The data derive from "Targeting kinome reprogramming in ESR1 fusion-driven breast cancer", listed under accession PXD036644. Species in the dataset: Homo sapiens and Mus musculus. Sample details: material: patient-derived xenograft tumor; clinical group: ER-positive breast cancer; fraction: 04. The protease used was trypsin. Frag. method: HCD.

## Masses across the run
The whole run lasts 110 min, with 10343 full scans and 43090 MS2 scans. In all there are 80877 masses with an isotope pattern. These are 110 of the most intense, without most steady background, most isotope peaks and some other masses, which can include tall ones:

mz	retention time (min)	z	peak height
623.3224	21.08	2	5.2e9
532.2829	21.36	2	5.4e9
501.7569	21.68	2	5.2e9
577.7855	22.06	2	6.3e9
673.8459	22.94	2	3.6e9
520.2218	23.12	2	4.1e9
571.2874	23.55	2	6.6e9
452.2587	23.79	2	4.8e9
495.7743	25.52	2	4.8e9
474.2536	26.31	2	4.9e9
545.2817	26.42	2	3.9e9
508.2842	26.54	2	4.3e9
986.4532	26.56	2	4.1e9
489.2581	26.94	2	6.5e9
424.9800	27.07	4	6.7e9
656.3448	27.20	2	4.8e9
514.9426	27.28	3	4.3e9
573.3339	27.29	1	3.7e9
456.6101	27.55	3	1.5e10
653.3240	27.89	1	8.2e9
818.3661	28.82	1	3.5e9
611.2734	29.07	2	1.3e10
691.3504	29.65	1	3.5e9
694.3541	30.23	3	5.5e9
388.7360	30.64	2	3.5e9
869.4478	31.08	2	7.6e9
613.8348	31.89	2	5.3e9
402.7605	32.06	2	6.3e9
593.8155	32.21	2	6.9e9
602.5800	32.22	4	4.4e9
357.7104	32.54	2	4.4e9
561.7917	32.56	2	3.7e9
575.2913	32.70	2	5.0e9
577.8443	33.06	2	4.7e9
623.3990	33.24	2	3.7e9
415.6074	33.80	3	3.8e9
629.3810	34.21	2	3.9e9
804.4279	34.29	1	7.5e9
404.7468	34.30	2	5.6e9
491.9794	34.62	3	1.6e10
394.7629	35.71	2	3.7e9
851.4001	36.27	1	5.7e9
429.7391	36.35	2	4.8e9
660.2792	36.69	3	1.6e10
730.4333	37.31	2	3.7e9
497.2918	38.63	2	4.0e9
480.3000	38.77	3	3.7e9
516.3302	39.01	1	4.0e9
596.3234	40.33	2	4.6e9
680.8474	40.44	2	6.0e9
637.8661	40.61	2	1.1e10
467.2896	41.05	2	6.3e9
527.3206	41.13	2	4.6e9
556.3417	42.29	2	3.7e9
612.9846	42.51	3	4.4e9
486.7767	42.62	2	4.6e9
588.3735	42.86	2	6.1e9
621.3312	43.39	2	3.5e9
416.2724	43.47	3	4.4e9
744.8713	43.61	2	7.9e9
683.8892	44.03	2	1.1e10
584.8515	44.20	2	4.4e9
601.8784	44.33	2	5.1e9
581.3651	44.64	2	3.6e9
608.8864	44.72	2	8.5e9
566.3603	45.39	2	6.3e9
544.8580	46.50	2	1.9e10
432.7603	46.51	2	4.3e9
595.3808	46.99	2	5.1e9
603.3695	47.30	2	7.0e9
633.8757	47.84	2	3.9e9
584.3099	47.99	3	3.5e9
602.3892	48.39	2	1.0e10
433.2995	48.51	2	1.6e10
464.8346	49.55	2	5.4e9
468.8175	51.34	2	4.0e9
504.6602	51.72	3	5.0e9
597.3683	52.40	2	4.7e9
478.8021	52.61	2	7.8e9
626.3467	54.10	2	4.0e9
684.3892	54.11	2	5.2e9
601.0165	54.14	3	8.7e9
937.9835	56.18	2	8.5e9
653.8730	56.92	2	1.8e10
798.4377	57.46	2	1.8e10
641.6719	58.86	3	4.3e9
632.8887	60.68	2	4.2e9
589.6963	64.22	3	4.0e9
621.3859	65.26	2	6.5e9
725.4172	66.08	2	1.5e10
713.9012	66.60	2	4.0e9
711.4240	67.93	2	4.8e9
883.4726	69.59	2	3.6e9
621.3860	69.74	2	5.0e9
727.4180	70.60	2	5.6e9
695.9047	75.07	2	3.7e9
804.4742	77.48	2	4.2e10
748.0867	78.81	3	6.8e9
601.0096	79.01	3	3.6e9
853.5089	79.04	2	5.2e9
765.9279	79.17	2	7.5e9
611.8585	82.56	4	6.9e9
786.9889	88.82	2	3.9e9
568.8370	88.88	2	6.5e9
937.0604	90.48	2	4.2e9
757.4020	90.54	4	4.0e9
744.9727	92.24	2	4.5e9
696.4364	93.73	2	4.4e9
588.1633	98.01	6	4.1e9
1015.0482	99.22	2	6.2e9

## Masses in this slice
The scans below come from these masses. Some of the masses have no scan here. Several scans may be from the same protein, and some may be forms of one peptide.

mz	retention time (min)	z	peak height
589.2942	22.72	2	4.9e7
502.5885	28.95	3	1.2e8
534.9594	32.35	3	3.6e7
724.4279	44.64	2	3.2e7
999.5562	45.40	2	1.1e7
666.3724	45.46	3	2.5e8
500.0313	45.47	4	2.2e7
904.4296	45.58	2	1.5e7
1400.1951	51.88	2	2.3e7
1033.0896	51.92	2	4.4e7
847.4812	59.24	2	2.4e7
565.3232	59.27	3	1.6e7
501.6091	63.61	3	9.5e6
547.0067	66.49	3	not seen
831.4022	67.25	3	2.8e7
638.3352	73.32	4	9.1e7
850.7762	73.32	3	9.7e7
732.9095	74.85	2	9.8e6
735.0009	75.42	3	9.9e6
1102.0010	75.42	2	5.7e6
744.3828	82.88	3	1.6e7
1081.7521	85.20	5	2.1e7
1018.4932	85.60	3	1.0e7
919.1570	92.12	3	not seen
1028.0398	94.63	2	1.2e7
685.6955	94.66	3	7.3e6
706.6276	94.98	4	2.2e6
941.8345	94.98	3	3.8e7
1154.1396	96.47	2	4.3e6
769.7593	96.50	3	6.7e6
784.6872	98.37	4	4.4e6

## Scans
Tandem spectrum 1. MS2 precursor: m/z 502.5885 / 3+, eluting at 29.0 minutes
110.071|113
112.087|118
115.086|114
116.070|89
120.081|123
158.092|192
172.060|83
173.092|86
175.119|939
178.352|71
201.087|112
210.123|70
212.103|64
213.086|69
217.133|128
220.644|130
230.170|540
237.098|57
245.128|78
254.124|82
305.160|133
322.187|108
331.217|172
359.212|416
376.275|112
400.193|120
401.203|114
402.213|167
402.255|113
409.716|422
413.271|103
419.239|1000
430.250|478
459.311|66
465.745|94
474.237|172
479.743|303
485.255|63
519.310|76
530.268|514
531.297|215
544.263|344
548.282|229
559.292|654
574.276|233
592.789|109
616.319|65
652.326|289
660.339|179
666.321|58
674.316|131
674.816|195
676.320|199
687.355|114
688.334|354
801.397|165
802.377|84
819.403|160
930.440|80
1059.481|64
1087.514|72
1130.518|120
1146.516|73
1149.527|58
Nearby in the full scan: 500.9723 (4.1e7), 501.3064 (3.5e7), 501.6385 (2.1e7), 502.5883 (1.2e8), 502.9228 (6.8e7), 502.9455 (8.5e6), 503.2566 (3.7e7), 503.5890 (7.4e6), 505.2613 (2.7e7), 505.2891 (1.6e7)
Hits:
  [+229.1629]-EAEENREPFR (confidence 0.99)
Protein: Phospholipid-transporting ATPase IC (ATP8B1, O43520, Homo sapiens)
Peaks accounted for: 112.087 (R-NH3 immonium), 120.081 (F immonium), 158.092 (y1-NH3+), 173.092 (internal-AE-CO), 175.119 (y1+), 201.087 (internal-AE), 210.123 (y3++), 217.133 (internal-PF-CO), 230.170 (intact tag), 245.128 (internal-PF), 305.160 (y2-NH3+), 322.187 (y2+), 331.217 (a1+), 359.212 (b1+), 400.193 (internal-ENR), 401.203 (y6-NH3++), 402.213 (y3-NH3+), 402.255 (a2+), 409.716 (y6++), 419.239 (y3+), 430.250 (b2+), 474.237 (y7++), 479.743 (b6++), 530.268 (y4-H2O+), 531.297 (a3+), 544.263 (b7++), 548.282 (y4+), 559.292 (b3+), 574.276 (y9++), 592.789 (b8++), 660.339 (a4+), 666.321 (b9++), 687.355 (y5-NH3+), 688.334 (b4+), 801.397 (y6-NH3+), 802.377 (b5+), 930.440 (y7-NH3+), 1059.481 (y8-NH3+), 1087.514 (b7+), 1130.518 (y9-NH3+)

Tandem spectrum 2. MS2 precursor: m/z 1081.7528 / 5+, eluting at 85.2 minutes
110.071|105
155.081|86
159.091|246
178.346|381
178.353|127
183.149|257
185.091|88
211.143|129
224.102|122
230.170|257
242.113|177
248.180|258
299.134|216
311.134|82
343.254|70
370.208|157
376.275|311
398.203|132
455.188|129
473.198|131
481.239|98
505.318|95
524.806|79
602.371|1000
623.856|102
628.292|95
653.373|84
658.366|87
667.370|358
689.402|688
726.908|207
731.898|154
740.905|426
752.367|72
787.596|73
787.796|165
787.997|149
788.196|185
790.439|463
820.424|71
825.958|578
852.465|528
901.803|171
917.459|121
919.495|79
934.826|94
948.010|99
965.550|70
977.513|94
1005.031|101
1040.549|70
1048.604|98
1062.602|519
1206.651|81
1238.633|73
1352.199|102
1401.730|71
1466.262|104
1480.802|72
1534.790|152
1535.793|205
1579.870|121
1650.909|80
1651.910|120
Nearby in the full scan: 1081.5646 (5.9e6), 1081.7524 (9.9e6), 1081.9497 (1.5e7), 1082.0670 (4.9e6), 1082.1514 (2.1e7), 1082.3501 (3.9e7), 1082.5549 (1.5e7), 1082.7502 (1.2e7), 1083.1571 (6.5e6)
Hits: no reliable match

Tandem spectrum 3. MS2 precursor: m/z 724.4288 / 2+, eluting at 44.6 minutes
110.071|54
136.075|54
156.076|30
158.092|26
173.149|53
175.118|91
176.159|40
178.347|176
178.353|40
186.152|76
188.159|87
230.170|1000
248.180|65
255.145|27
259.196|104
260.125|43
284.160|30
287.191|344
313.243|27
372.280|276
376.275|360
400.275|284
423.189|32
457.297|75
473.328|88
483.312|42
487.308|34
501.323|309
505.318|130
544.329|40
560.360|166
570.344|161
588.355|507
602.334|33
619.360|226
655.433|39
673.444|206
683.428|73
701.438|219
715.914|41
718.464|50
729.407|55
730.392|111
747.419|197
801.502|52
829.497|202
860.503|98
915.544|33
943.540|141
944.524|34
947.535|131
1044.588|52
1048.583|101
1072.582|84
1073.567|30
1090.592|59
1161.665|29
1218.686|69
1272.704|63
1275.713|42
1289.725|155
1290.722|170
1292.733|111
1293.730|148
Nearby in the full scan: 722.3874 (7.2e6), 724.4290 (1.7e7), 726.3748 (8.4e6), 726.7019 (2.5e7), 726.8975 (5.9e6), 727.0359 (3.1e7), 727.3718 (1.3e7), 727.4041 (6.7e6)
Hits:
  [+229.1629]-GLTSIQNEK[+229.1629] (confidence 0.99)
Protein: Zinc finger FYVE domain-containing protein 16 (ZFYVE16, Q7Z3T8, Homo sapiens)
Peaks accounted for: 230.170 (intact tag), 259.196 (a1+), 287.191 (b1+), 372.280 (a2+), 376.275 (y1+), 400.275 (b2+), 473.328 (a3+), 483.312 (b3-H2O+), 487.308 (y2-H2O+), 501.323 (b3+), 505.318 (y2+), 560.360 (a4+), 570.344 (b4-H2O+), 588.355 (b4+), 602.334 (y3-NH3+), 619.360 (y3+), 673.444 (a5+), 683.428 (b5-H2O+), 701.438 (b5+), 715.914 (parent-NH3++), 729.407 (y4-H2O+), 730.392 (y4-NH3+), 747.419 (y4+), 801.502 (a6+), 829.497 (b6+), 860.503 (y5+), 915.544 (a7+), 943.540 (b7+), 947.535 (y6+), 1044.588 (a8+), 1048.583 (y7+), 1072.582 (b8+), 1161.665 (y8+)

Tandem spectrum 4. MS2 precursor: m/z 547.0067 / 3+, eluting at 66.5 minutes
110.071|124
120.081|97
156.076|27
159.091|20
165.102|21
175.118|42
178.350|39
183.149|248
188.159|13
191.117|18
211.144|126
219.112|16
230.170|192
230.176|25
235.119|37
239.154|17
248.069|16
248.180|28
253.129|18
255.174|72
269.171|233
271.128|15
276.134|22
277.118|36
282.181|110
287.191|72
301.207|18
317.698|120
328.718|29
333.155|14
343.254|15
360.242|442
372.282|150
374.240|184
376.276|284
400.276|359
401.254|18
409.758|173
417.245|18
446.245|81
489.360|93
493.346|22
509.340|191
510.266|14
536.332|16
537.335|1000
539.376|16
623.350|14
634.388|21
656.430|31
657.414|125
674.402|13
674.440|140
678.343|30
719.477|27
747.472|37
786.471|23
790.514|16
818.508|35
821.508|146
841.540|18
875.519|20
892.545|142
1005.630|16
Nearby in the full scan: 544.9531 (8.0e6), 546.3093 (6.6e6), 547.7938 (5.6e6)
Hits:
  [+229.1629]-GIHPLAFQGLK[+229.1629] (confidence 0.99)
Protein: Podocan (PODN, Q7Z5L7, Homo sapiens)
Peaks accounted for: 110.071 (H immonium), 120.081 (F immonium), 183.149 (internal-PL-CO), 191.117 (internal-AF-CO), 211.144 (internal-PL), 219.112 (internal-AF), 230.170 (intact tag), 235.119 (internal-HP), 269.171 (b3++), 276.134 (internal-FQ), 282.181 (internal-PLA), 287.191 (b1+), 317.698 (b4++), 333.155 (internal-FQG), 372.282 (a2+), 374.240 (b5++), 376.276 (y1+), 400.276 (b2+), 409.758 (b6++), 489.360 (y2+), 509.340 (a3+), 537.335 (b3+), 634.388 (b4+), 656.430 (y4-H2O+), 657.414 (y4-NH3+), 674.440 (y4+), 719.477 (a5+), 747.472 (b5+), 790.514 (a6+), 818.508 (b6+), 821.508 (y5+), 875.519 (y6-NH3+), 892.545 (y6+), 1005.630 (y7+)

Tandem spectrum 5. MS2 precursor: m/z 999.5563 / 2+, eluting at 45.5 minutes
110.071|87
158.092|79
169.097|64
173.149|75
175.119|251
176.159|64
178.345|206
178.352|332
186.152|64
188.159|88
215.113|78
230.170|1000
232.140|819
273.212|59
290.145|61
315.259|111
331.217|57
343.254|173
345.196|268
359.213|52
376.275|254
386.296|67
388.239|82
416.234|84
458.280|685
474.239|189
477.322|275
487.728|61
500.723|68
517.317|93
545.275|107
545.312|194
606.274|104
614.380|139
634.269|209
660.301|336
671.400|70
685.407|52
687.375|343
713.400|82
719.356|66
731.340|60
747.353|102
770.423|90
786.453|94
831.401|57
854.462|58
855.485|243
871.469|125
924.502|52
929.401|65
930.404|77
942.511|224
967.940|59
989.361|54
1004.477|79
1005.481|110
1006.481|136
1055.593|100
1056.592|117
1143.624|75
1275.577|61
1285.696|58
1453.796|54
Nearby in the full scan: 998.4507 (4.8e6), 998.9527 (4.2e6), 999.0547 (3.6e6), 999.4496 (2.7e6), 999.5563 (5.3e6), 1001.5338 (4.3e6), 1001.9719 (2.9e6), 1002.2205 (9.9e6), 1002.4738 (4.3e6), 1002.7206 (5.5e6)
Hits:
  [+229.1629]-LDSPAGTALSPSGHTK[+229.1629] picked at isotope +1 (confidence 0.99)
Protein: Pyrroline-5-carboxylate reductase 1, mitochondrial (PYCR1, P32322, Homo sapiens)
Peaks accounted for: 110.071 (H immonium), 230.170 (intact tag), 315.259 (a1+), 343.254 (b1+), 376.275 (y1+), 458.280 (b2+), 477.322 (y2+), 517.317 (a3+), 545.312 (b3+), 614.380 (y3+), 671.400 (y4+), 685.407 (a5+), 713.400 (b5+), 770.423 (b6+), 855.485 (y6+), 871.469 (b7+), 924.502 (b8-H2O+), 942.511 (b8+), 1055.593 (b9+), 1056.592 (b9+ iso1)

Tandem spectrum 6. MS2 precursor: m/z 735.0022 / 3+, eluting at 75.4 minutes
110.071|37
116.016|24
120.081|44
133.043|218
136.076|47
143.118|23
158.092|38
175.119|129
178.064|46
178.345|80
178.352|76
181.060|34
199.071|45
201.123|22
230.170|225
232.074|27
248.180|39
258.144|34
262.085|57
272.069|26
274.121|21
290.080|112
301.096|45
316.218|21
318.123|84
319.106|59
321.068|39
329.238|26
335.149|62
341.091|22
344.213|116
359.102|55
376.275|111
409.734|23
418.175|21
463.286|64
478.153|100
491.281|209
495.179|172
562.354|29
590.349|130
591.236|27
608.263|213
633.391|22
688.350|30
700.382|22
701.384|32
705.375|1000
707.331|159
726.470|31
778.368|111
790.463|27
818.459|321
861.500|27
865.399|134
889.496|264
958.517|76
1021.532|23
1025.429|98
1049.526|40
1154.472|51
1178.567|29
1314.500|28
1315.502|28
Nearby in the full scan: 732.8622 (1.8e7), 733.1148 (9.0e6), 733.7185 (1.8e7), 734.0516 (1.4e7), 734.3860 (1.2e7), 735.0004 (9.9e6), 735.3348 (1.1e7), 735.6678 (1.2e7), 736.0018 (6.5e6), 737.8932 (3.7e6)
Hits:
  [+229.1629]-NFVDLAC[+57.0215]EC[+57.0215]SAVIC[+57.0215]C[+57.0215]R (confidence 0.99)
Protein: Phospholipid-transporting ATPase IC (ATP8B1, O43520, Homo sapiens)
Peaks accounted for: 120.081 (F immonium), 133.043 (C(cam) immonium), 158.092 (y1-NH3+), 175.119 (y1+), 230.170 (intact tag), 232.074 (internal-AC[+57.0215]), 258.144 (internal-SAV), 262.085 (internal-C[+57.0215]E-CO), 272.069 (internal-C[+57.0215]E-H2O), 274.121 (internal-IC[+57.0215]), 290.080 (internal-C[+57.0215]E), 301.096 (internal-C[+57.0215]SA-H2O), 316.218 (a1+), 318.123 (y2-NH3+), 319.106 (internal-C[+57.0215]SA), 321.068 (internal-C[+57.0215]C[+57.0215]), 335.149 (y2+), 344.213 (b1+), 418.175 (internal-C[+57.0215]SAV), 463.286 (a2+), 478.153 (y3-NH3+), 491.281 (b2+), 495.179 (y3+), 562.354 (a3+), 590.349 (b3+), 591.236 (y4-NH3+), 608.263 (y4+), 688.350 (b4-NH3+), 705.375 (b4+), 707.331 (y5+), 778.368 (y6+), 790.463 (a5+), 818.459 (b5+), 861.500 (a6+), 865.399 (y7+), 889.496 (b6+), 1021.532 (a7+), 1025.429 (y8+), 1049.526 (b7+), 1154.472 (y9+), 1178.567 (b8+), 1314.500 (y10+), 1315.502 (y10+ iso1)

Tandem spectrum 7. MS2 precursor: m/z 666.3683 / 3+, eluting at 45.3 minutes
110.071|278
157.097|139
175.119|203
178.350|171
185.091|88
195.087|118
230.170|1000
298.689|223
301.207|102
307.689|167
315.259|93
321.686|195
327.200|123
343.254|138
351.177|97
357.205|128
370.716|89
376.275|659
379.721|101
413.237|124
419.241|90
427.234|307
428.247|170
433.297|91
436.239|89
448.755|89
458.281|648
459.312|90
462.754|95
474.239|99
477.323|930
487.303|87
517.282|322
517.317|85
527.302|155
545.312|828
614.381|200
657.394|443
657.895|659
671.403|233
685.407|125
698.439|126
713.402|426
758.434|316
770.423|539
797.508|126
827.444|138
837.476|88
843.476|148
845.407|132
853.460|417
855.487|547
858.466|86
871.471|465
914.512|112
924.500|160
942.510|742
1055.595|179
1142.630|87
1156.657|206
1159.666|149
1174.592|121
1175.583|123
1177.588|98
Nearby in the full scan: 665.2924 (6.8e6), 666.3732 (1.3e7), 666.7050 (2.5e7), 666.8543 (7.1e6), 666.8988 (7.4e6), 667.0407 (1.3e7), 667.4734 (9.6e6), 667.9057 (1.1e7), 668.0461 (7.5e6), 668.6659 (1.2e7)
Hits:
  [+229.1629]-LDSPAGTALSPSGHTK[+229.1629] (confidence 0.90)
Protein: Pyrroline-5-carboxylate reductase 1, mitochondrial (PYCR1, P32322, Homo sapiens)
Peaks accounted for: 110.071 (H immonium), 157.097 (internal-SP-CO), 185.091 (internal-SP), 195.087 (internal-GH), 230.170 (intact tag), 298.689 (y3-H2O++), 315.259 (a1+), 327.200 (y4-H2O++), 343.254 (b1+), 370.716 (y5-H2O++), 376.275 (y1+), 379.721 (y5++), 419.241 (y6-H2O++), 428.247 (y6++), 458.281 (b2+), 459.312 (y2-H2O+), 462.754 (y7-H2O++), 477.323 (y2+), 517.317 (a3+), 527.302 (b3-H2O+), 545.312 (b3+), 614.381 (y3+), 671.403 (y4+), 685.407 (a5+), 713.402 (b5+), 758.434 (y5+), 770.423 (b6+), 837.476 (y6-H2O+), 843.476 (a7+), 853.460 (b7-H2O+), 855.487 (y6+), 871.471 (b7+), 914.512 (a8+), 924.500 (b8-H2O+), 942.510 (b8+), 1055.595 (b9+), 1142.630 (b10+)

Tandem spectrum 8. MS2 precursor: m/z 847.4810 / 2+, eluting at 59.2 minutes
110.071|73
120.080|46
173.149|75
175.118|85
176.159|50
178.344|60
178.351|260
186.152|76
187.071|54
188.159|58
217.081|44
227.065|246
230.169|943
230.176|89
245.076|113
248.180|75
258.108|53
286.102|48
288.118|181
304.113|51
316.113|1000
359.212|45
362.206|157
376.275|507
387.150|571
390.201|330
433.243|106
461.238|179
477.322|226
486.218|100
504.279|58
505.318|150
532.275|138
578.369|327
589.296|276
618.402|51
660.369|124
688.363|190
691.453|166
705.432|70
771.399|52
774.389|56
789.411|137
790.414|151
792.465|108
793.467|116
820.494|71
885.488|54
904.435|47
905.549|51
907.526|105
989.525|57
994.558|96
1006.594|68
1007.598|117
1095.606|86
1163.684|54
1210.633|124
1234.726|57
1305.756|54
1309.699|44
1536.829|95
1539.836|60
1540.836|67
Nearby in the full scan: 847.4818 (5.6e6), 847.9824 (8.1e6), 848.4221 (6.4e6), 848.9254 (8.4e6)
Hits:
  [+229.1629]-C[+57.0215]AAGVTISSIEK[+229.1629] (confidence 0.99)
Protein: Pyrroline-5-carboxylate reductase 1, mitochondrial (PYCR1, P32322, Homo sapiens)
Peaks accounted for: 230.169 (intact tag), 362.206 (a1+), 376.275 (y1+), 390.201 (b1+), 433.243 (a2+), 461.238 (b2+), 504.279 (a3+), 505.318 (y2+), 532.275 (b3+), 589.296 (b4+), 618.402 (y3+), 660.369 (a5+), 688.363 (b5+), 705.432 (y4+), 771.399 (b6-H2O+), 789.411 (b6+), 792.465 (y5+), 905.549 (y6+), 989.525 (b8+), 1006.594 (y7+)

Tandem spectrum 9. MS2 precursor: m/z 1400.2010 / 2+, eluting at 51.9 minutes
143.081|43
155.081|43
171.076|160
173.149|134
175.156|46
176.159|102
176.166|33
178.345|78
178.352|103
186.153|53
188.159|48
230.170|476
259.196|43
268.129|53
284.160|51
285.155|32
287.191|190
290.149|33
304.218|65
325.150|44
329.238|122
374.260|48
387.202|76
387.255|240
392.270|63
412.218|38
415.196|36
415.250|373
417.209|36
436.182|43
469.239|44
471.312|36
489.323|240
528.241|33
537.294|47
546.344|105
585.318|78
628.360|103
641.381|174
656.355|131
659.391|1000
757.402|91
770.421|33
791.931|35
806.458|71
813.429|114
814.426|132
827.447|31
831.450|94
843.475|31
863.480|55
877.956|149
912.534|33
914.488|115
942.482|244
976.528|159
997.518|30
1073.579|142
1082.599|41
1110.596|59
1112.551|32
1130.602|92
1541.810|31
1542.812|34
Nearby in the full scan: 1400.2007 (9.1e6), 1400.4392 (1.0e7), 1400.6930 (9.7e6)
Hits: unassigned

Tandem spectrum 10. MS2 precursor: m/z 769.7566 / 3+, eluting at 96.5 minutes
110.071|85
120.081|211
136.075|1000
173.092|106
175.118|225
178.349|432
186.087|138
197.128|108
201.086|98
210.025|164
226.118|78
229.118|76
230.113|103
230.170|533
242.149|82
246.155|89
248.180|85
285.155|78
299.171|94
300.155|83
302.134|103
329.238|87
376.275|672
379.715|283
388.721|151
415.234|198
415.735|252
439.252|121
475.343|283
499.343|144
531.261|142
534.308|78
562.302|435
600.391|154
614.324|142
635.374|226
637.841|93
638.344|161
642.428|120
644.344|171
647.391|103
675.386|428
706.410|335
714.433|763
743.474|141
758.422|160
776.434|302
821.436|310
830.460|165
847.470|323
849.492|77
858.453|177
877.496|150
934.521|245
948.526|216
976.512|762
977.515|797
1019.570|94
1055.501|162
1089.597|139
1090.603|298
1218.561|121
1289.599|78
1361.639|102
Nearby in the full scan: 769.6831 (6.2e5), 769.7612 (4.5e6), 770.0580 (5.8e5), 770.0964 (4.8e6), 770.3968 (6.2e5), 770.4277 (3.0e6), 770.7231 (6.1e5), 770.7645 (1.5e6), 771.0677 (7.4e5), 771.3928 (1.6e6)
Hits:
  [+229.1629]-SGSTITAEIQGVIDAC[+57.0215]VK[+229.1629] (confidence 0.99)
Protein: AP-3 complex subunit mu-2 (AP3M2, P53677, Homo sapiens)
Peaks accounted for: 230.170 (intact tag), 285.155 (internal-QGV), 299.171 (internal-IQG), 300.155 (internal-IDA), 302.134 (internal-TAE), 376.275 (y1+), 475.343 (y2+), 534.308 (a4+), 562.302 (b4+), 635.374 (y3+), 647.391 (a5+), 675.386 (b5+), 706.410 (y4+), 758.422 (b6-H2O+), 776.434 (b6+), 821.436 (y5+), 847.470 (b7+), 934.521 (y6+), 976.512 (b8+), 977.515 (b8+ iso1), 1089.597 (b9+), 1090.603 (y8+)

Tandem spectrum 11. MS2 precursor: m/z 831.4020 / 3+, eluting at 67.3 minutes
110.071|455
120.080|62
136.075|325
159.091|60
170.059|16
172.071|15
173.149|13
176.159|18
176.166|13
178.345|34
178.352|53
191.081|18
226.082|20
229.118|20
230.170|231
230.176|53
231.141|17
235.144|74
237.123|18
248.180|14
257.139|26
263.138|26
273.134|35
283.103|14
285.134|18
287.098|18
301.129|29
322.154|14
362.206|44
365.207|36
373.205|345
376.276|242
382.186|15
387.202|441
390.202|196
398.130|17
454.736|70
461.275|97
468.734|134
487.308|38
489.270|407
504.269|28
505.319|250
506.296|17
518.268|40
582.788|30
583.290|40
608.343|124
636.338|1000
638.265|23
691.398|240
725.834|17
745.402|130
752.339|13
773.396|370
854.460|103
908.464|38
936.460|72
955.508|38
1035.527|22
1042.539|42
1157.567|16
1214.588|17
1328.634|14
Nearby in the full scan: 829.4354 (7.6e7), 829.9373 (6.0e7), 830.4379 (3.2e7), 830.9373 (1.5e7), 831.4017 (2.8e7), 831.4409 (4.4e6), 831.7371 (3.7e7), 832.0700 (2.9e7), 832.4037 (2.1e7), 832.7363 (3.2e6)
Hits:
  [+229.1629]-C[+57.0215]VFHYVENGDSTYWEK[+229.1629] (confidence 0.99)
Protein: Complement factor H-related 2 (Cfhr2, Q4LDF6, Mus musculus)
Peaks accounted for: 110.071 (H immonium), 120.080 (F immonium), 136.075 (Y immonium), 159.091 (W immonium), 172.071 (internal-NG), 229.118 (internal-VE), 230.170 (intact tag), 235.144 (internal-YV-CO), 257.139 (internal-FH-CO), 263.138 (internal-YV), 273.134 (internal-HY-CO), 285.134 (internal-FH), 287.098 (internal-NGD), 301.129 (internal-HY), 362.206 (a1+), 376.276 (y1+), 387.202 (b4++), 390.202 (b1+), 461.275 (a2+), 468.734 (b5++), 487.308 (y2-H2O+), 489.270 (b2+), 505.319 (y2+), 518.268 (b6++), 582.788 (b7++), 583.290 (b7++ iso1), 608.343 (a3+), 636.338 (b3+), 691.398 (y3+), 725.834 (b10++), 745.402 (a4+), 773.396 (b4+), 854.460 (y4+), 908.464 (a5+), 936.460 (b5+), 955.508 (y5+), 1035.527 (b6+), 1042.539 (y6+), 1157.567 (y7+), 1214.588 (y8+), 1328.634 (y9+)

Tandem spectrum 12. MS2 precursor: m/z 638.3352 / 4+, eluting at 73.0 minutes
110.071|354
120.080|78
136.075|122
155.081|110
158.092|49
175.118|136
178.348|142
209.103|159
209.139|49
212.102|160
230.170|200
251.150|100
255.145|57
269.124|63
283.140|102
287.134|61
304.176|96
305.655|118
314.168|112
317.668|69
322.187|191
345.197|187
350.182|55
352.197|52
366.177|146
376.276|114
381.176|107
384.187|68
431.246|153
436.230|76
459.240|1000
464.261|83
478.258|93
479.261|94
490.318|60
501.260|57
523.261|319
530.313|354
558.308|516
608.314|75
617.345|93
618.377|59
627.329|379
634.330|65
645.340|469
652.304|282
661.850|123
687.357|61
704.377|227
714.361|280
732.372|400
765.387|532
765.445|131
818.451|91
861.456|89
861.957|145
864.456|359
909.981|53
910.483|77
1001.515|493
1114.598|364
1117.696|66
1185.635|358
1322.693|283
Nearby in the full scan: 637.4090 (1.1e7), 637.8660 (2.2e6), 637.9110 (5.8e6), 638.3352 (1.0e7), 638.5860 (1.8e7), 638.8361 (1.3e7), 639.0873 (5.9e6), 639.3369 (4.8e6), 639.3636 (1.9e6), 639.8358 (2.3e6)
Hits:
  [+229.1629]-DNVSSPGGATIHALHVLESGGFR (confidence 0.99)
Protein: Pyrroline-5-carboxylate reductase 1, mitochondrial (PYCR1, P32322, Homo sapiens)
Peaks accounted for: 110.071 (H immonium), 120.080 (F immonium), 155.081 (internal-PG), 158.092 (y1-NH3+), 175.118 (y1+), 209.103 (internal-HA), 212.102 (internal-PGG), 230.170 (intact tag), 251.150 (internal-IH), 283.140 (internal-PGGA), 287.134 (internal-GGAT), 304.176 (y2-H2O+), 322.187 (y2+), 345.197 (b1+), 352.197 (internal-TIH), 384.187 (internal-PGGAT), 431.246 (a2+), 436.230 (y4+), 459.240 (b2+), 479.261 (y13+++), 501.260 (y9++), 523.261 (y5+), 530.313 (a3+), 558.308 (b3+), 617.345 (a4+), 627.329 (b4-H2O+), 645.340 (b4+), 652.304 (y6+), 661.850 (y12++), 704.377 (a5+), 714.361 (b5-H2O+), 732.372 (b5+), 765.387 (y7+), 861.456 (y17++), 861.957 (y17++ iso1), 864.456 (y8+), 909.981 (y18++), 910.483 (y18++ iso1), 1001.515 (y9+), 1114.598 (y10+), 1185.635 (y11+), 1322.693 (y12+)

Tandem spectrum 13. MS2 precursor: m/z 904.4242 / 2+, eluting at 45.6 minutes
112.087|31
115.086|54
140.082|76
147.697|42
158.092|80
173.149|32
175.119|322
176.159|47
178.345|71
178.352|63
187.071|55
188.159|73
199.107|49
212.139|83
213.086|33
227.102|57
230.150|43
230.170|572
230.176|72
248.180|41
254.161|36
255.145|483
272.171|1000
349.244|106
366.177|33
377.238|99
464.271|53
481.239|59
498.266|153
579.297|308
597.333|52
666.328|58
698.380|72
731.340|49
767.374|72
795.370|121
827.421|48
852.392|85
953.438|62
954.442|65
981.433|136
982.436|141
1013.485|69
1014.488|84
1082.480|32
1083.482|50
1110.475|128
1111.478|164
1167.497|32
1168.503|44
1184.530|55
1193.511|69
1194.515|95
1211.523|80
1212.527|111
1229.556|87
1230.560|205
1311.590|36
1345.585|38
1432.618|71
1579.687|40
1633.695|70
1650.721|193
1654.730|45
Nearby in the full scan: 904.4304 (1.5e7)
Hits:
  [+229.1629]-FSDSEGEETVPEPR (confidence 0.90)
Protein: Battenin (CLN3, Q13286, Homo sapiens)
Peaks accounted for: 112.087 (R-NH3 immonium), 158.092 (y1-NH3+), 175.119 (y1+), 187.071 (internal-EG), 199.107 (internal-PE-CO), 227.102 (internal-PE), 230.170 (intact tag), 254.161 (y2-H2O+), 255.145 (y2-NH3+), 272.171 (y2+), 349.244 (a1+), 377.238 (b1+), 464.271 (b2+), 481.239 (y4-NH3+), 498.266 (y4+), 579.297 (b3+), 597.333 (y5+), 666.328 (b4+), 698.380 (y6+), 767.374 (a5+), 795.370 (b5+), 827.421 (y7+), 852.392 (b6+), 953.438 (a7+), 954.442 (a7+ iso1), 981.433 (b7+), 982.436 (b7+ iso1), 1013.485 (y9+), 1014.488 (y9+ iso1), 1082.480 (a8+), 1110.475 (b8+), 1111.478 (b8+ iso1), 1193.511 (b9-H2O+), 1194.515 (b9-H2O+ iso1), 1211.523 (b9+), 1212.527 (y11-NH3+), 1229.556 (y11+)

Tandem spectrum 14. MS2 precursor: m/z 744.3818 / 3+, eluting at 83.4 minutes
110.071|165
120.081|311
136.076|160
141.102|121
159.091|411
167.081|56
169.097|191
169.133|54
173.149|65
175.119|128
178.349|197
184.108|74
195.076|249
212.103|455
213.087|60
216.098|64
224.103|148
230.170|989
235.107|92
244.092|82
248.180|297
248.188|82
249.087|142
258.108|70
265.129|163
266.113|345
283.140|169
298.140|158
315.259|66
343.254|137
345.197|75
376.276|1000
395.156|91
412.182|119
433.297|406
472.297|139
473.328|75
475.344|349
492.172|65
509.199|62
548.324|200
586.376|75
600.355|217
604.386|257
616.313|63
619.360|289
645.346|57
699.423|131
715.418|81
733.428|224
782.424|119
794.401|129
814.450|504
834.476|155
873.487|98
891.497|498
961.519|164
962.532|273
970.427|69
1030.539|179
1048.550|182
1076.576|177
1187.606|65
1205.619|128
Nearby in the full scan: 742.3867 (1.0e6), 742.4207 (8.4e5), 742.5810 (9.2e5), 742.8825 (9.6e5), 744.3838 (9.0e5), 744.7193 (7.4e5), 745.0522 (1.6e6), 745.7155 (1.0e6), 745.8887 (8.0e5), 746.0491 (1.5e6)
Hits:
  [+229.1629]-IEQVDFSWNTYADGK[+229.1629] (confidence 0.99)
Protein: Phospholipid-transporting ATPase IC (ATP8B1, O43520, Homo sapiens)
Peaks accounted for: 120.081 (F immonium), 136.076 (Y immonium), 159.091 (W immonium), 230.170 (intact tag), 244.092 (internal-ADG), 315.259 (a1+), 343.254 (b1+), 376.276 (y1+), 433.297 (y2+), 472.297 (b2+), 548.324 (y3+), 600.355 (b3+), 619.360 (y4+), 699.423 (b4+), 782.424 (y5+), 814.450 (b5+), 961.519 (b6+), 1030.539 (b7-H2O+), 1048.550 (b7+)

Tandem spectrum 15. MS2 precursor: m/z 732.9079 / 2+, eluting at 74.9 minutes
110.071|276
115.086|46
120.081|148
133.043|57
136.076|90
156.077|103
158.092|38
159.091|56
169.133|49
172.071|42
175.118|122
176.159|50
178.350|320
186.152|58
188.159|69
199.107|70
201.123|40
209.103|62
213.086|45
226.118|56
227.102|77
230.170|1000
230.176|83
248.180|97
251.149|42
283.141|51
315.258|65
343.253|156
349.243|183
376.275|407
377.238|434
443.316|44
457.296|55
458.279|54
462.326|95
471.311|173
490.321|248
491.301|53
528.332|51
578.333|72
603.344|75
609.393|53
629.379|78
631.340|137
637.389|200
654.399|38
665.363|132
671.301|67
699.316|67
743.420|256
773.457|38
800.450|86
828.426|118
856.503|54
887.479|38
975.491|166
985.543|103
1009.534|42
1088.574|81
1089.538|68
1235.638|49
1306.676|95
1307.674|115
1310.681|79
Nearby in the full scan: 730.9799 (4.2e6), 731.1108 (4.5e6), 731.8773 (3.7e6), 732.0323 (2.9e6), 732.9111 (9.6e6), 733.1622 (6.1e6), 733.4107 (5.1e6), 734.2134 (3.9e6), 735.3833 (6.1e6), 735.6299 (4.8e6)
Hits:
  [+229.1629]-FIFYSSDK[+229.1629] (confidence 0.99)
Protein: Zinc finger FYVE domain-containing protein 16 (ZFYVE16, Q7Z3T8, Homo sapiens)
Peaks accounted for: 120.081 (F immonium), 136.076 (Y immonium), 230.170 (intact tag), 349.243 (a1+), 376.275 (y1+), 377.238 (b1+), 462.326 (a2+), 490.321 (b2+), 491.301 (y2+), 578.333 (y3+), 609.393 (a3+), 637.389 (b3+), 665.363 (y4+), 800.450 (b4+), 828.426 (y5+), 887.479 (b5+), 975.491 (y6+), 1088.574 (y7+), 1089.538 (b7+)

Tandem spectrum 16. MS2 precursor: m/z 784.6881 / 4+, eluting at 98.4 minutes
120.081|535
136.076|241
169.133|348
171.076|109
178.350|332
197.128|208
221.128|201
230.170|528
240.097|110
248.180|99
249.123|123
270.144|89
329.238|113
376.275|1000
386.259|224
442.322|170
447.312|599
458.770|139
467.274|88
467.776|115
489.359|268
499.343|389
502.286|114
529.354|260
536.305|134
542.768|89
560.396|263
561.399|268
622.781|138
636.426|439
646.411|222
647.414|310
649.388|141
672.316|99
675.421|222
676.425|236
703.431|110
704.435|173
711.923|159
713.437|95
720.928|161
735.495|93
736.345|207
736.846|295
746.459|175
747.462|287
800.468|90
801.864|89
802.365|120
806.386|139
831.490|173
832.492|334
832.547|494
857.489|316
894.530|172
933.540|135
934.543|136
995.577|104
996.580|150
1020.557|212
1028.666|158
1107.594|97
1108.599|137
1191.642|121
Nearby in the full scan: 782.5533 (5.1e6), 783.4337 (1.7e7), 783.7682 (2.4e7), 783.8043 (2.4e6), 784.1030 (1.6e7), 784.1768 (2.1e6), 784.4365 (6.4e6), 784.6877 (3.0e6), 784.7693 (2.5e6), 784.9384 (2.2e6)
Hits:
  [+229.1629]-VISPSSGYSSQSNTPTALTPVPVFLK[+229.1629] (confidence 0.99)
Protein: NHS-like protein 1 (NHSL1, Q5SYE7, Homo sapiens)
Peaks accounted for: 120.081 (F immonium), 136.076 (Y immonium), 230.170 (intact tag), 270.144 (internal-PTA), 329.238 (b1+), 376.275 (y1+), 442.322 (b2+), 489.359 (y2+), 529.354 (b3+), 636.426 (y3+), 713.437 (b5+), 735.495 (y4+), 747.462 (y12-H2O++), 800.468 (b6+), 832.547 (y5+), 857.489 (b7+), 1020.557 (b8+), 1028.666 (y7+), 1107.594 (b9+)
Probable second peptide in the scan: [+229.1629]-GVIFGQTSSTFTFADLAK[+229.1629] (3+), giving 386.259 (b2+), 447.312 (y2+), 499.343 (b3+), 560.396 (y3+), 646.411 (b4+), 675.421 (y4+), 703.431 (b5+), 746.459 (y5+), 831.490 (b6+)

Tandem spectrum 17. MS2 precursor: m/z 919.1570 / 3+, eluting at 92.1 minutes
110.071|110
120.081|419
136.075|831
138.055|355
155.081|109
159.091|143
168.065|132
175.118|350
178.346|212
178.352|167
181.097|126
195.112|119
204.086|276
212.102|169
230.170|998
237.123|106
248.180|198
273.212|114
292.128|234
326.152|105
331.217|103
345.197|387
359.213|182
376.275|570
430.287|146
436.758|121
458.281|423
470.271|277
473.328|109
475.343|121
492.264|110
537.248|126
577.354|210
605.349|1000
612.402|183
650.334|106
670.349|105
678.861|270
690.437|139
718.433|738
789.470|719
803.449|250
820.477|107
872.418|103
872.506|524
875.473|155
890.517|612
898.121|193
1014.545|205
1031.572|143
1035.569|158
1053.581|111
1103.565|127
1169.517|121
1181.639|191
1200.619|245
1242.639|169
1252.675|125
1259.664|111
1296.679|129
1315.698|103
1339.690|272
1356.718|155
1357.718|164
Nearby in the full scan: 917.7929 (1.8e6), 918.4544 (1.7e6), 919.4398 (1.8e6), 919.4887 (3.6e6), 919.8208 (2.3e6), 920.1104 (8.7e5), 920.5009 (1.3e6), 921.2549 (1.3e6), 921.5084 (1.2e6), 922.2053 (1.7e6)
Hits:
  [+229.1629]-DLFIATYQAFPPMPNPPRPPTR (confidence 0.99)
Protein: Beta-arrestin-2 (Arrb2, Q91YI4, Mus musculus)
Peaks accounted for: 120.081 (F immonium), 136.075 (Y immonium), 175.118 (y1+), 195.112 (internal-PP), 212.102 (internal-PN), 230.170 (intact tag), 292.128 (internal-YQ), 326.152 (internal-PPM), 345.197 (b1+), 430.287 (a2+), 458.281 (b2+), 470.271 (y4+), 537.248 (internal-PPMPN), 577.354 (a3+), 605.349 (b3+), 670.349 (y12-NH3++), 678.861 (y12++), 690.437 (a4+), 718.433 (b4+), 789.470 (b5+), 803.449 (y7-NH3+), 820.477 (y7+), 872.506 (b6-H2O+), 890.517 (b6+), 1014.545 (y9-NH3+), 1031.572 (y9+), 1035.569 (b7-H2O+), 1053.581 (b7+), 1181.639 (b8+), 1242.639 (y11-NH3+), 1252.675 (b9+), 1259.664 (y11+), 1339.690 (y12-NH3+), 1356.718 (y12+), 1357.718 (y12+ iso1)

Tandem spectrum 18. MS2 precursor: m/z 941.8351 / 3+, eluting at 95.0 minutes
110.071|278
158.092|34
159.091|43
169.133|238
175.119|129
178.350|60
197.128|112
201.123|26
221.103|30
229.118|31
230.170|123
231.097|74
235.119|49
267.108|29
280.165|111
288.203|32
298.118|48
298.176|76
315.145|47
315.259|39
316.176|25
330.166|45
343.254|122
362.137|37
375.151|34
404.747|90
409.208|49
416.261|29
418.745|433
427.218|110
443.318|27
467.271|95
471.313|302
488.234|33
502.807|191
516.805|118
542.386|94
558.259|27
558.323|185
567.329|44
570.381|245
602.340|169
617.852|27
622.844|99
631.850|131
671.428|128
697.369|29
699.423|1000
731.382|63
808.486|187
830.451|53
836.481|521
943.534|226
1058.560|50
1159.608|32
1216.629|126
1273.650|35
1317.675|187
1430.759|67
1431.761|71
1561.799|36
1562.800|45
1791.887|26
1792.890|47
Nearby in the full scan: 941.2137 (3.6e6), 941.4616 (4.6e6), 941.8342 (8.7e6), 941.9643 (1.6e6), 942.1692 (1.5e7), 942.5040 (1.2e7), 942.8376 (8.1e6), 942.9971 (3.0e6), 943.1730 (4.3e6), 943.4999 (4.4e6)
Hits:
  [+229.1629]-LQVEHPVTEMITGTDLVEWQLR (confidence 0.99)
Protein: Methylcrotonoyl-CoA carboxylase subunit alpha, mitochondrial (MCCC1, Q96RQ3, Homo sapiens)
Peaks accounted for: 110.071 (H immonium), 158.092 (y1-NH3+), 159.091 (W immonium), 169.133 (internal-PV-CO), 175.119 (y1+), 197.128 (internal-PV), 201.123 (internal-VT), 229.118 (internal-VE), 230.170 (intact tag), 231.097 (internal-TE), 235.119 (internal-HP), 267.108 (internal-EH), 280.165 (internal-PVT-H2O), 288.203 (y2+), 298.176 (internal-PVT), 315.145 (internal-WQ), 315.259 (a1+), 330.166 (internal-VTE), 343.254 (b1+), 362.137 (internal-TEM), 375.151 (internal-TGTD), 416.261 (y3+), 418.745 (b5++), 427.218 (internal-PVTE), 443.318 (a2+), 467.271 (b6++), 471.313 (b2+), 516.805 (b7++), 542.386 (a3+), 558.259 (internal-PVTEM), 558.323 (b8-H2O++), 567.329 (b8++), 570.381 (b3+), 602.340 (y4+), 622.844 (b9-H2O++), 631.850 (b9++), 671.428 (a4+), 697.369 (b10++), 699.423 (b4+), 731.382 (y5+), 808.486 (a5+), 830.451 (y6+), 836.481 (b5+), 943.534 (y7+), 1058.560 (y8+), 1159.608 (y9+), 1216.629 (y10+), 1317.675 (y11+), 1430.759 (y12+), 1431.761 (y12+ iso1), 1561.799 (y13+), 1562.800 (y13+ iso1), 1791.887 (y15+), 1792.890 (y15+ iso1)

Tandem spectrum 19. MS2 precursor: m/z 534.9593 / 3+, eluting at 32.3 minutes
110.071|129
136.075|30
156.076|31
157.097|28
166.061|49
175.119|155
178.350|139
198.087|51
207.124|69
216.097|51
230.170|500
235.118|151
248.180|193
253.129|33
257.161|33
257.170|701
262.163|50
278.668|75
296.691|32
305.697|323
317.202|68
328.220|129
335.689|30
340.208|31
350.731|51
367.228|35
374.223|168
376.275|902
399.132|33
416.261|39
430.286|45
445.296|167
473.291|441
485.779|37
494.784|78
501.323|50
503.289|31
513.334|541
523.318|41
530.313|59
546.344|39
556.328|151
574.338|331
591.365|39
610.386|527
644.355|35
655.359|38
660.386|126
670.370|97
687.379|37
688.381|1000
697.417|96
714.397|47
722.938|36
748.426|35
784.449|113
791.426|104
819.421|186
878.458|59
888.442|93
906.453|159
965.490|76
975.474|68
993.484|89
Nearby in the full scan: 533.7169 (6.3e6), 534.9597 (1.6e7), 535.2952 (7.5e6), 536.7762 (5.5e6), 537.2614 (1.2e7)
Hits:
  [+229.1629]-SGVTNMSSPHK[+229.1629] (confidence 0.99)
Protein: TBC1 domain family member 13 (TBC1D13, Q9NVG8, Homo sapiens)
Peaks accounted for: 110.071 (H immonium), 157.097 (internal-GV), 198.087 (internal-TN-H2O), 207.124 (internal-PH-CO), 216.097 (internal-TN), 230.170 (intact tag), 235.118 (internal-PH), 257.170 (y2++), 305.697 (y3++), 317.202 (b1+), 340.208 (y4-H2O++), 374.223 (b2+), 376.275 (y1+), 445.296 (a3+), 473.291 (b3+), 513.334 (y2+), 546.344 (a4+), 556.328 (b4-H2O+), 574.338 (b4+), 610.386 (y3+), 660.386 (a5+), 670.370 (b5-H2O+), 688.381 (b5+), 697.417 (y4+), 784.449 (y5+), 791.426 (a6+), 819.421 (b6+), 878.458 (a7+), 888.442 (b7-H2O+), 906.453 (b7+), 965.490 (a8+), 975.474 (b8-H2O+), 993.484 (b8+)

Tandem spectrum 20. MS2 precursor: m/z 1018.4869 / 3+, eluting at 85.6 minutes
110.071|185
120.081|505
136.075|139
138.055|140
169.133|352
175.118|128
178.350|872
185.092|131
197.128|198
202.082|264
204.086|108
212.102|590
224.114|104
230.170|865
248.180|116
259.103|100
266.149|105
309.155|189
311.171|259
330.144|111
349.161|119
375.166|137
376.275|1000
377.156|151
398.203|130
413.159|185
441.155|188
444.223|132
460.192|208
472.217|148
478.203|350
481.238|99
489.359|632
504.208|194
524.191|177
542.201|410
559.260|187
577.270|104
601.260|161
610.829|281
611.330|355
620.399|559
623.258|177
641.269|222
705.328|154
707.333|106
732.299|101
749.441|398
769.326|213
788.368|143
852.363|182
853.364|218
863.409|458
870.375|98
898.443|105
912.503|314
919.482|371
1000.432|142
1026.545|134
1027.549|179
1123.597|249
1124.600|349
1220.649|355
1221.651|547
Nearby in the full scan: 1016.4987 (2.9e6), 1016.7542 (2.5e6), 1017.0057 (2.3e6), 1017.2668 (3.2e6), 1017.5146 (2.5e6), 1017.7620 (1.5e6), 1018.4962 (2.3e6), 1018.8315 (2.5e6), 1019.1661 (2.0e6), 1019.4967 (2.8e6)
Hits:
  [+42.0106]-M[+15.9949]NHTVQTFFSPVNSGQPPNYEMLK[+229.1629] (confidence 0.90)
Protein: Interferon-induced transmembrane protein 3 (IFITM3, Q01628, Homo sapiens) (or a close relative)
Peaks accounted for: 110.071 (H immonium), 120.081 (F immonium), 136.075 (Y immonium), 169.133 (internal-PV-CO), 185.092 (internal-SP), 197.128 (internal-PV), 202.082 (internal-NS), 212.102 (internal-PN), 230.170 (intact tag), 259.103 (internal-NSG), 309.155 (internal-PPN), 311.171 (internal-PVN), 375.166 (internal-PNY), 376.275 (y1+), 377.156 (b3-CH4SO+), 398.203 (internal-SPVN), 413.159 (a3+), 441.155 (b3+), 472.217 (internal-PPNY), 478.203 (b4-CH4SO+), 489.359 (y2+), 504.208 (internal-PNYE), 524.191 (b4-H2O+), 542.201 (b4+), 577.270 (b5-CH4SO+), 601.260 (internal-PPNYE), 610.829 (y8++), 611.330 (y8++ iso1), 620.399 (y3+), 623.258 (b5-H2O+), 641.269 (b5+), 705.328 (b6-CH4SO+), 732.299 (internal-PPNYEM), 749.441 (y4+), 769.326 (b6+), 852.363 (b7-H2O+), 870.375 (b7+), 912.503 (y5+), 1026.545 (y6+), 1123.597 (y7+), 1220.649 (y8+)

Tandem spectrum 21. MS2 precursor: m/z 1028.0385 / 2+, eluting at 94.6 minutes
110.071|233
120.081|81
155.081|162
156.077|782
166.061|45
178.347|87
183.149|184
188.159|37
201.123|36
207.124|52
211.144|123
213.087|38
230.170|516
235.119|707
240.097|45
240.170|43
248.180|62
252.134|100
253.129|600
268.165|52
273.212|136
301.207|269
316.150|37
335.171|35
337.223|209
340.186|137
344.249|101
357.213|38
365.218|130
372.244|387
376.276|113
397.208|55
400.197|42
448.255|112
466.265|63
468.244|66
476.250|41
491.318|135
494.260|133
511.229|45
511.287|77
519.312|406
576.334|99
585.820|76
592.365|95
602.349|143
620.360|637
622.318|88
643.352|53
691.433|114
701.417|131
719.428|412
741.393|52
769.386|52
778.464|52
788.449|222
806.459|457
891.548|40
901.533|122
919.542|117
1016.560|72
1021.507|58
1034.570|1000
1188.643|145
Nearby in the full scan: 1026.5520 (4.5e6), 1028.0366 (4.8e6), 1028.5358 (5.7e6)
Hits:
  [+229.1629]-AAFTVSLDPGPLEQFPH (confidence 0.99)
Protein: mRNA turnover protein 4 homolog (MRTO4, Q9UKD2, Homo sapiens)
Peaks accounted for: 110.071 (H immonium), 120.081 (F immonium), 155.081 (internal-PG), 156.077 (y1+), 183.149 (internal-PL-CO), 201.123 (internal-TV), 211.144 (internal-PL), 213.087 (internal-DP), 230.170 (intact tag), 235.119 (y2-H2O+), 252.134 (internal-PGP), 253.129 (y2+), 268.165 (internal-GPL), 273.212 (a1+), 301.207 (b1+), 316.150 (internal-SLD), 340.186 (internal-PLE), 344.249 (a2+), 365.218 (internal-PGPL), 372.244 (b2+), 397.208 (internal-GPLE), 400.197 (y3+), 468.244 (internal-PLEQ), 491.318 (a3+), 494.260 (internal-PGPLE), 511.229 (y4-NH3+), 519.312 (b3+), 592.365 (a4+), 602.349 (b4-H2O+), 620.360 (b4+), 622.318 (internal-PGPLEQ), 691.433 (a5+), 701.417 (b5-H2O+), 719.428 (b5+), 778.464 (a6+), 788.449 (b6-H2O+), 806.459 (b6+), 891.548 (a7+), 901.533 (b7-H2O+), 919.542 (b7+), 1016.560 (b8-H2O+), 1021.507 (y9+), 1034.570 (b8+), 1188.643 (b10+)

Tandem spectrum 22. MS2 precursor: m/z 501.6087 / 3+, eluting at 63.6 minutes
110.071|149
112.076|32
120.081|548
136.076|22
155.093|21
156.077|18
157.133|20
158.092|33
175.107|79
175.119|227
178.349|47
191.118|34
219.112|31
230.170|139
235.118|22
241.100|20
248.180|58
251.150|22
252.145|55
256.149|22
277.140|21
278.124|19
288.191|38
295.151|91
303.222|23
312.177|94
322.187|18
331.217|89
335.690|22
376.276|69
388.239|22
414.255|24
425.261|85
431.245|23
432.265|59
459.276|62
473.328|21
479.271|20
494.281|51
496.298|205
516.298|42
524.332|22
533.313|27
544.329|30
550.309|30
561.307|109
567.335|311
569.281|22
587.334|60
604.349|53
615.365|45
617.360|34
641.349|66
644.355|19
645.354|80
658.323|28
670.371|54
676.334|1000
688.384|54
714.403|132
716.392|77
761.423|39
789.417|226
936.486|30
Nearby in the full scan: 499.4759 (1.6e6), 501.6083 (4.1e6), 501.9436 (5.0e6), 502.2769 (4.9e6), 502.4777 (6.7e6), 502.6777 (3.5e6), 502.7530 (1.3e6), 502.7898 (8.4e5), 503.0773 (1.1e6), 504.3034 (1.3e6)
Hits:
  [+229.1629]-TTEDLFAAIHR (confidence 0.99)
Protein: NHS-like protein 1 (NHSL1, Q5SYE7, Homo sapiens)
Peaks accounted for: 110.071 (H immonium), 120.081 (F immonium), 158.092 (y1-NH3+), 175.119 (y1+), 191.118 (internal-FA-CO), 219.112 (internal-FA), 230.170 (intact tag), 251.150 (internal-IH), 295.151 (y2-NH3+), 303.222 (a1+), 312.177 (y2+), 322.187 (internal-AIH), 331.217 (b1+), 425.261 (y3+), 432.265 (b2+), 479.271 (y4-NH3+), 496.298 (y4+), 533.313 (a3+), 550.309 (y5-NH3+), 561.307 (b3+), 567.335 (y5+), 658.323 (b4-H2O+), 676.334 (b4+), 714.403 (y6+), 761.423 (a5+), 789.417 (b5+), 936.486 (b6+)

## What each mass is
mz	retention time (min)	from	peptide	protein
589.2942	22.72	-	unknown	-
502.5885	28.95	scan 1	[+229.1629]-EAEENREPFR	ATP8B1
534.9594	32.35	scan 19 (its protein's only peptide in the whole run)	[+229.1629]-SGVTNMSSPHK[+229.1629]	TBC1D13 (rests on one peptide)
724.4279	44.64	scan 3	[+229.1629]-GLTSIQNEK[+229.1629]	ZFYVE16
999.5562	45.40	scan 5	[+229.1629]-LDSPAGTALSPSGHTK[+229.1629] picked at isotope +1	PYCR1
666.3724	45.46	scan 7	[+229.1629]-LDSPAGTALSPSGHTK[+229.1629]	PYCR1
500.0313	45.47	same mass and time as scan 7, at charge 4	[+229.1629]-LDSPAGTALSPSGHTK[+229.1629]	PYCR1
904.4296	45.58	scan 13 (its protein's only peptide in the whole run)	[+229.1629]-FSDSEGEETVPEPR	CLN3 (rests on one peptide)
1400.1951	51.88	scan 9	unknown	-
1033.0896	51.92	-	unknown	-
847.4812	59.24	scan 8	[+229.1629]-C[+57.0215]AAGVTISSIEK[+229.1629]	PYCR1
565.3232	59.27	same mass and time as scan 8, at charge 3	[+229.1629]-C[+57.0215]AAGVTISSIEK[+229.1629]	PYCR1
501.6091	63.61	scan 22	[+229.1629]-TTEDLFAAIHR	NHSL1
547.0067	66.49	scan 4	[+229.1629]-GIHPLAFQGLK[+229.1629]	PODN
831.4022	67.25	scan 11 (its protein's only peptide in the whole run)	[+229.1629]-C[+57.0215]VFHYVENGDSTYWEK[+229.1629]	Cfhr2 (rests on one peptide)
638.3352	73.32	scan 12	[+229.1629]-DNVSSPGGATIHALHVLESGGFR	PYCR1
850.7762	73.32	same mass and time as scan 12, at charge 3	[+229.1629]-DNVSSPGGATIHALHVLESGGFR	PYCR1
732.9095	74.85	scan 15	[+229.1629]-FIFYSSDK[+229.1629]	ZFYVE16
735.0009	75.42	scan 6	[+229.1629]-NFVDLAC[+57.0215]EC[+57.0215]SAVIC[+57.0215]C[+57.0215]R	ATP8B1
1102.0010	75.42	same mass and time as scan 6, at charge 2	[+229.1629]-NFVDLAC[+57.0215]EC[+57.0215]SAVIC[+57.0215]C[+57.0215]R	ATP8B1
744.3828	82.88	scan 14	[+229.1629]-IEQVDFSWNTYADGK[+229.1629]	ATP8B1
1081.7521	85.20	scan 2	unknown	-
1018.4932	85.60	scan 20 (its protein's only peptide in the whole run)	[+42.0106]-M[+15.9949]NHTVQTFFSPVNSGQPPNYEMLK[+229.1629]	IFITM3 (or a close relative) (rests on one peptide)
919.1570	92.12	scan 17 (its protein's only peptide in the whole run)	[+229.1629]-DLFIATYQAFPPMPNPPRPPTR	Arrb2 (rests on one peptide)
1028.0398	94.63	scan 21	[+229.1629]-AAFTVSLDPGPLEQFPH	MRTO4
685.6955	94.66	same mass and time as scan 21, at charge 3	[+229.1629]-AAFTVSLDPGPLEQFPH	MRTO4
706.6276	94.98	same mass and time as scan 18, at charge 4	[+229.1629]-LQVEHPVTEMITGTDLVEWQLR	MCCC1
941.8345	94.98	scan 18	[+229.1629]-LQVEHPVTEMITGTDLVEWQLR	MCCC1
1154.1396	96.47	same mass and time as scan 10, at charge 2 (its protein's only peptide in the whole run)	[+229.1629]-SGSTITAEIQGVIDAC[+57.0215]VK[+229.1629]	AP3M2 (rests on one peptide)
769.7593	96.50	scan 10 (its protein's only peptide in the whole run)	[+229.1629]-SGSTITAEIQGVIDAC[+57.0215]VK[+229.1629]	AP3M2 (rests on one peptide)
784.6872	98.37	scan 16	[+229.1629]-VISPSSGYSSQSNTPTALTPVPVFLK[+229.1629]	NHSL1

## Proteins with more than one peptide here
- Scans 1, 6 and 14: 3 peptides of Phospholipid-transporting ATPase IC (ATP8B1, O43520, Homo sapiens). These scans cover residues 50-59, 490-504 and 852-867 of its 1251 residues.
- Scans 3 and 15: 2 peptides of Zinc finger FYVE domain-containing protein 16 (ZFYVE16, Q7Z3T8, Homo sapiens). These scans cover residues 87-95 and 1073-1080 of its 1539 residues.
- Scans 5, 7, 8 and 12: 3 peptides of Pyrroline-5-carboxylate reductase 1, mitochondrial (PYCR1, P32322, Homo sapiens). These scans cover residues 95-106, 229-251 and 292-307 of its 319 residues.
- Scans 16 and 22: 2 peptides of NHS-like protein 1 (NHSL1, Q5SYE7, Homo sapiens). These scans cover residues 849-874 and 1356-1366 of its 1610 residues.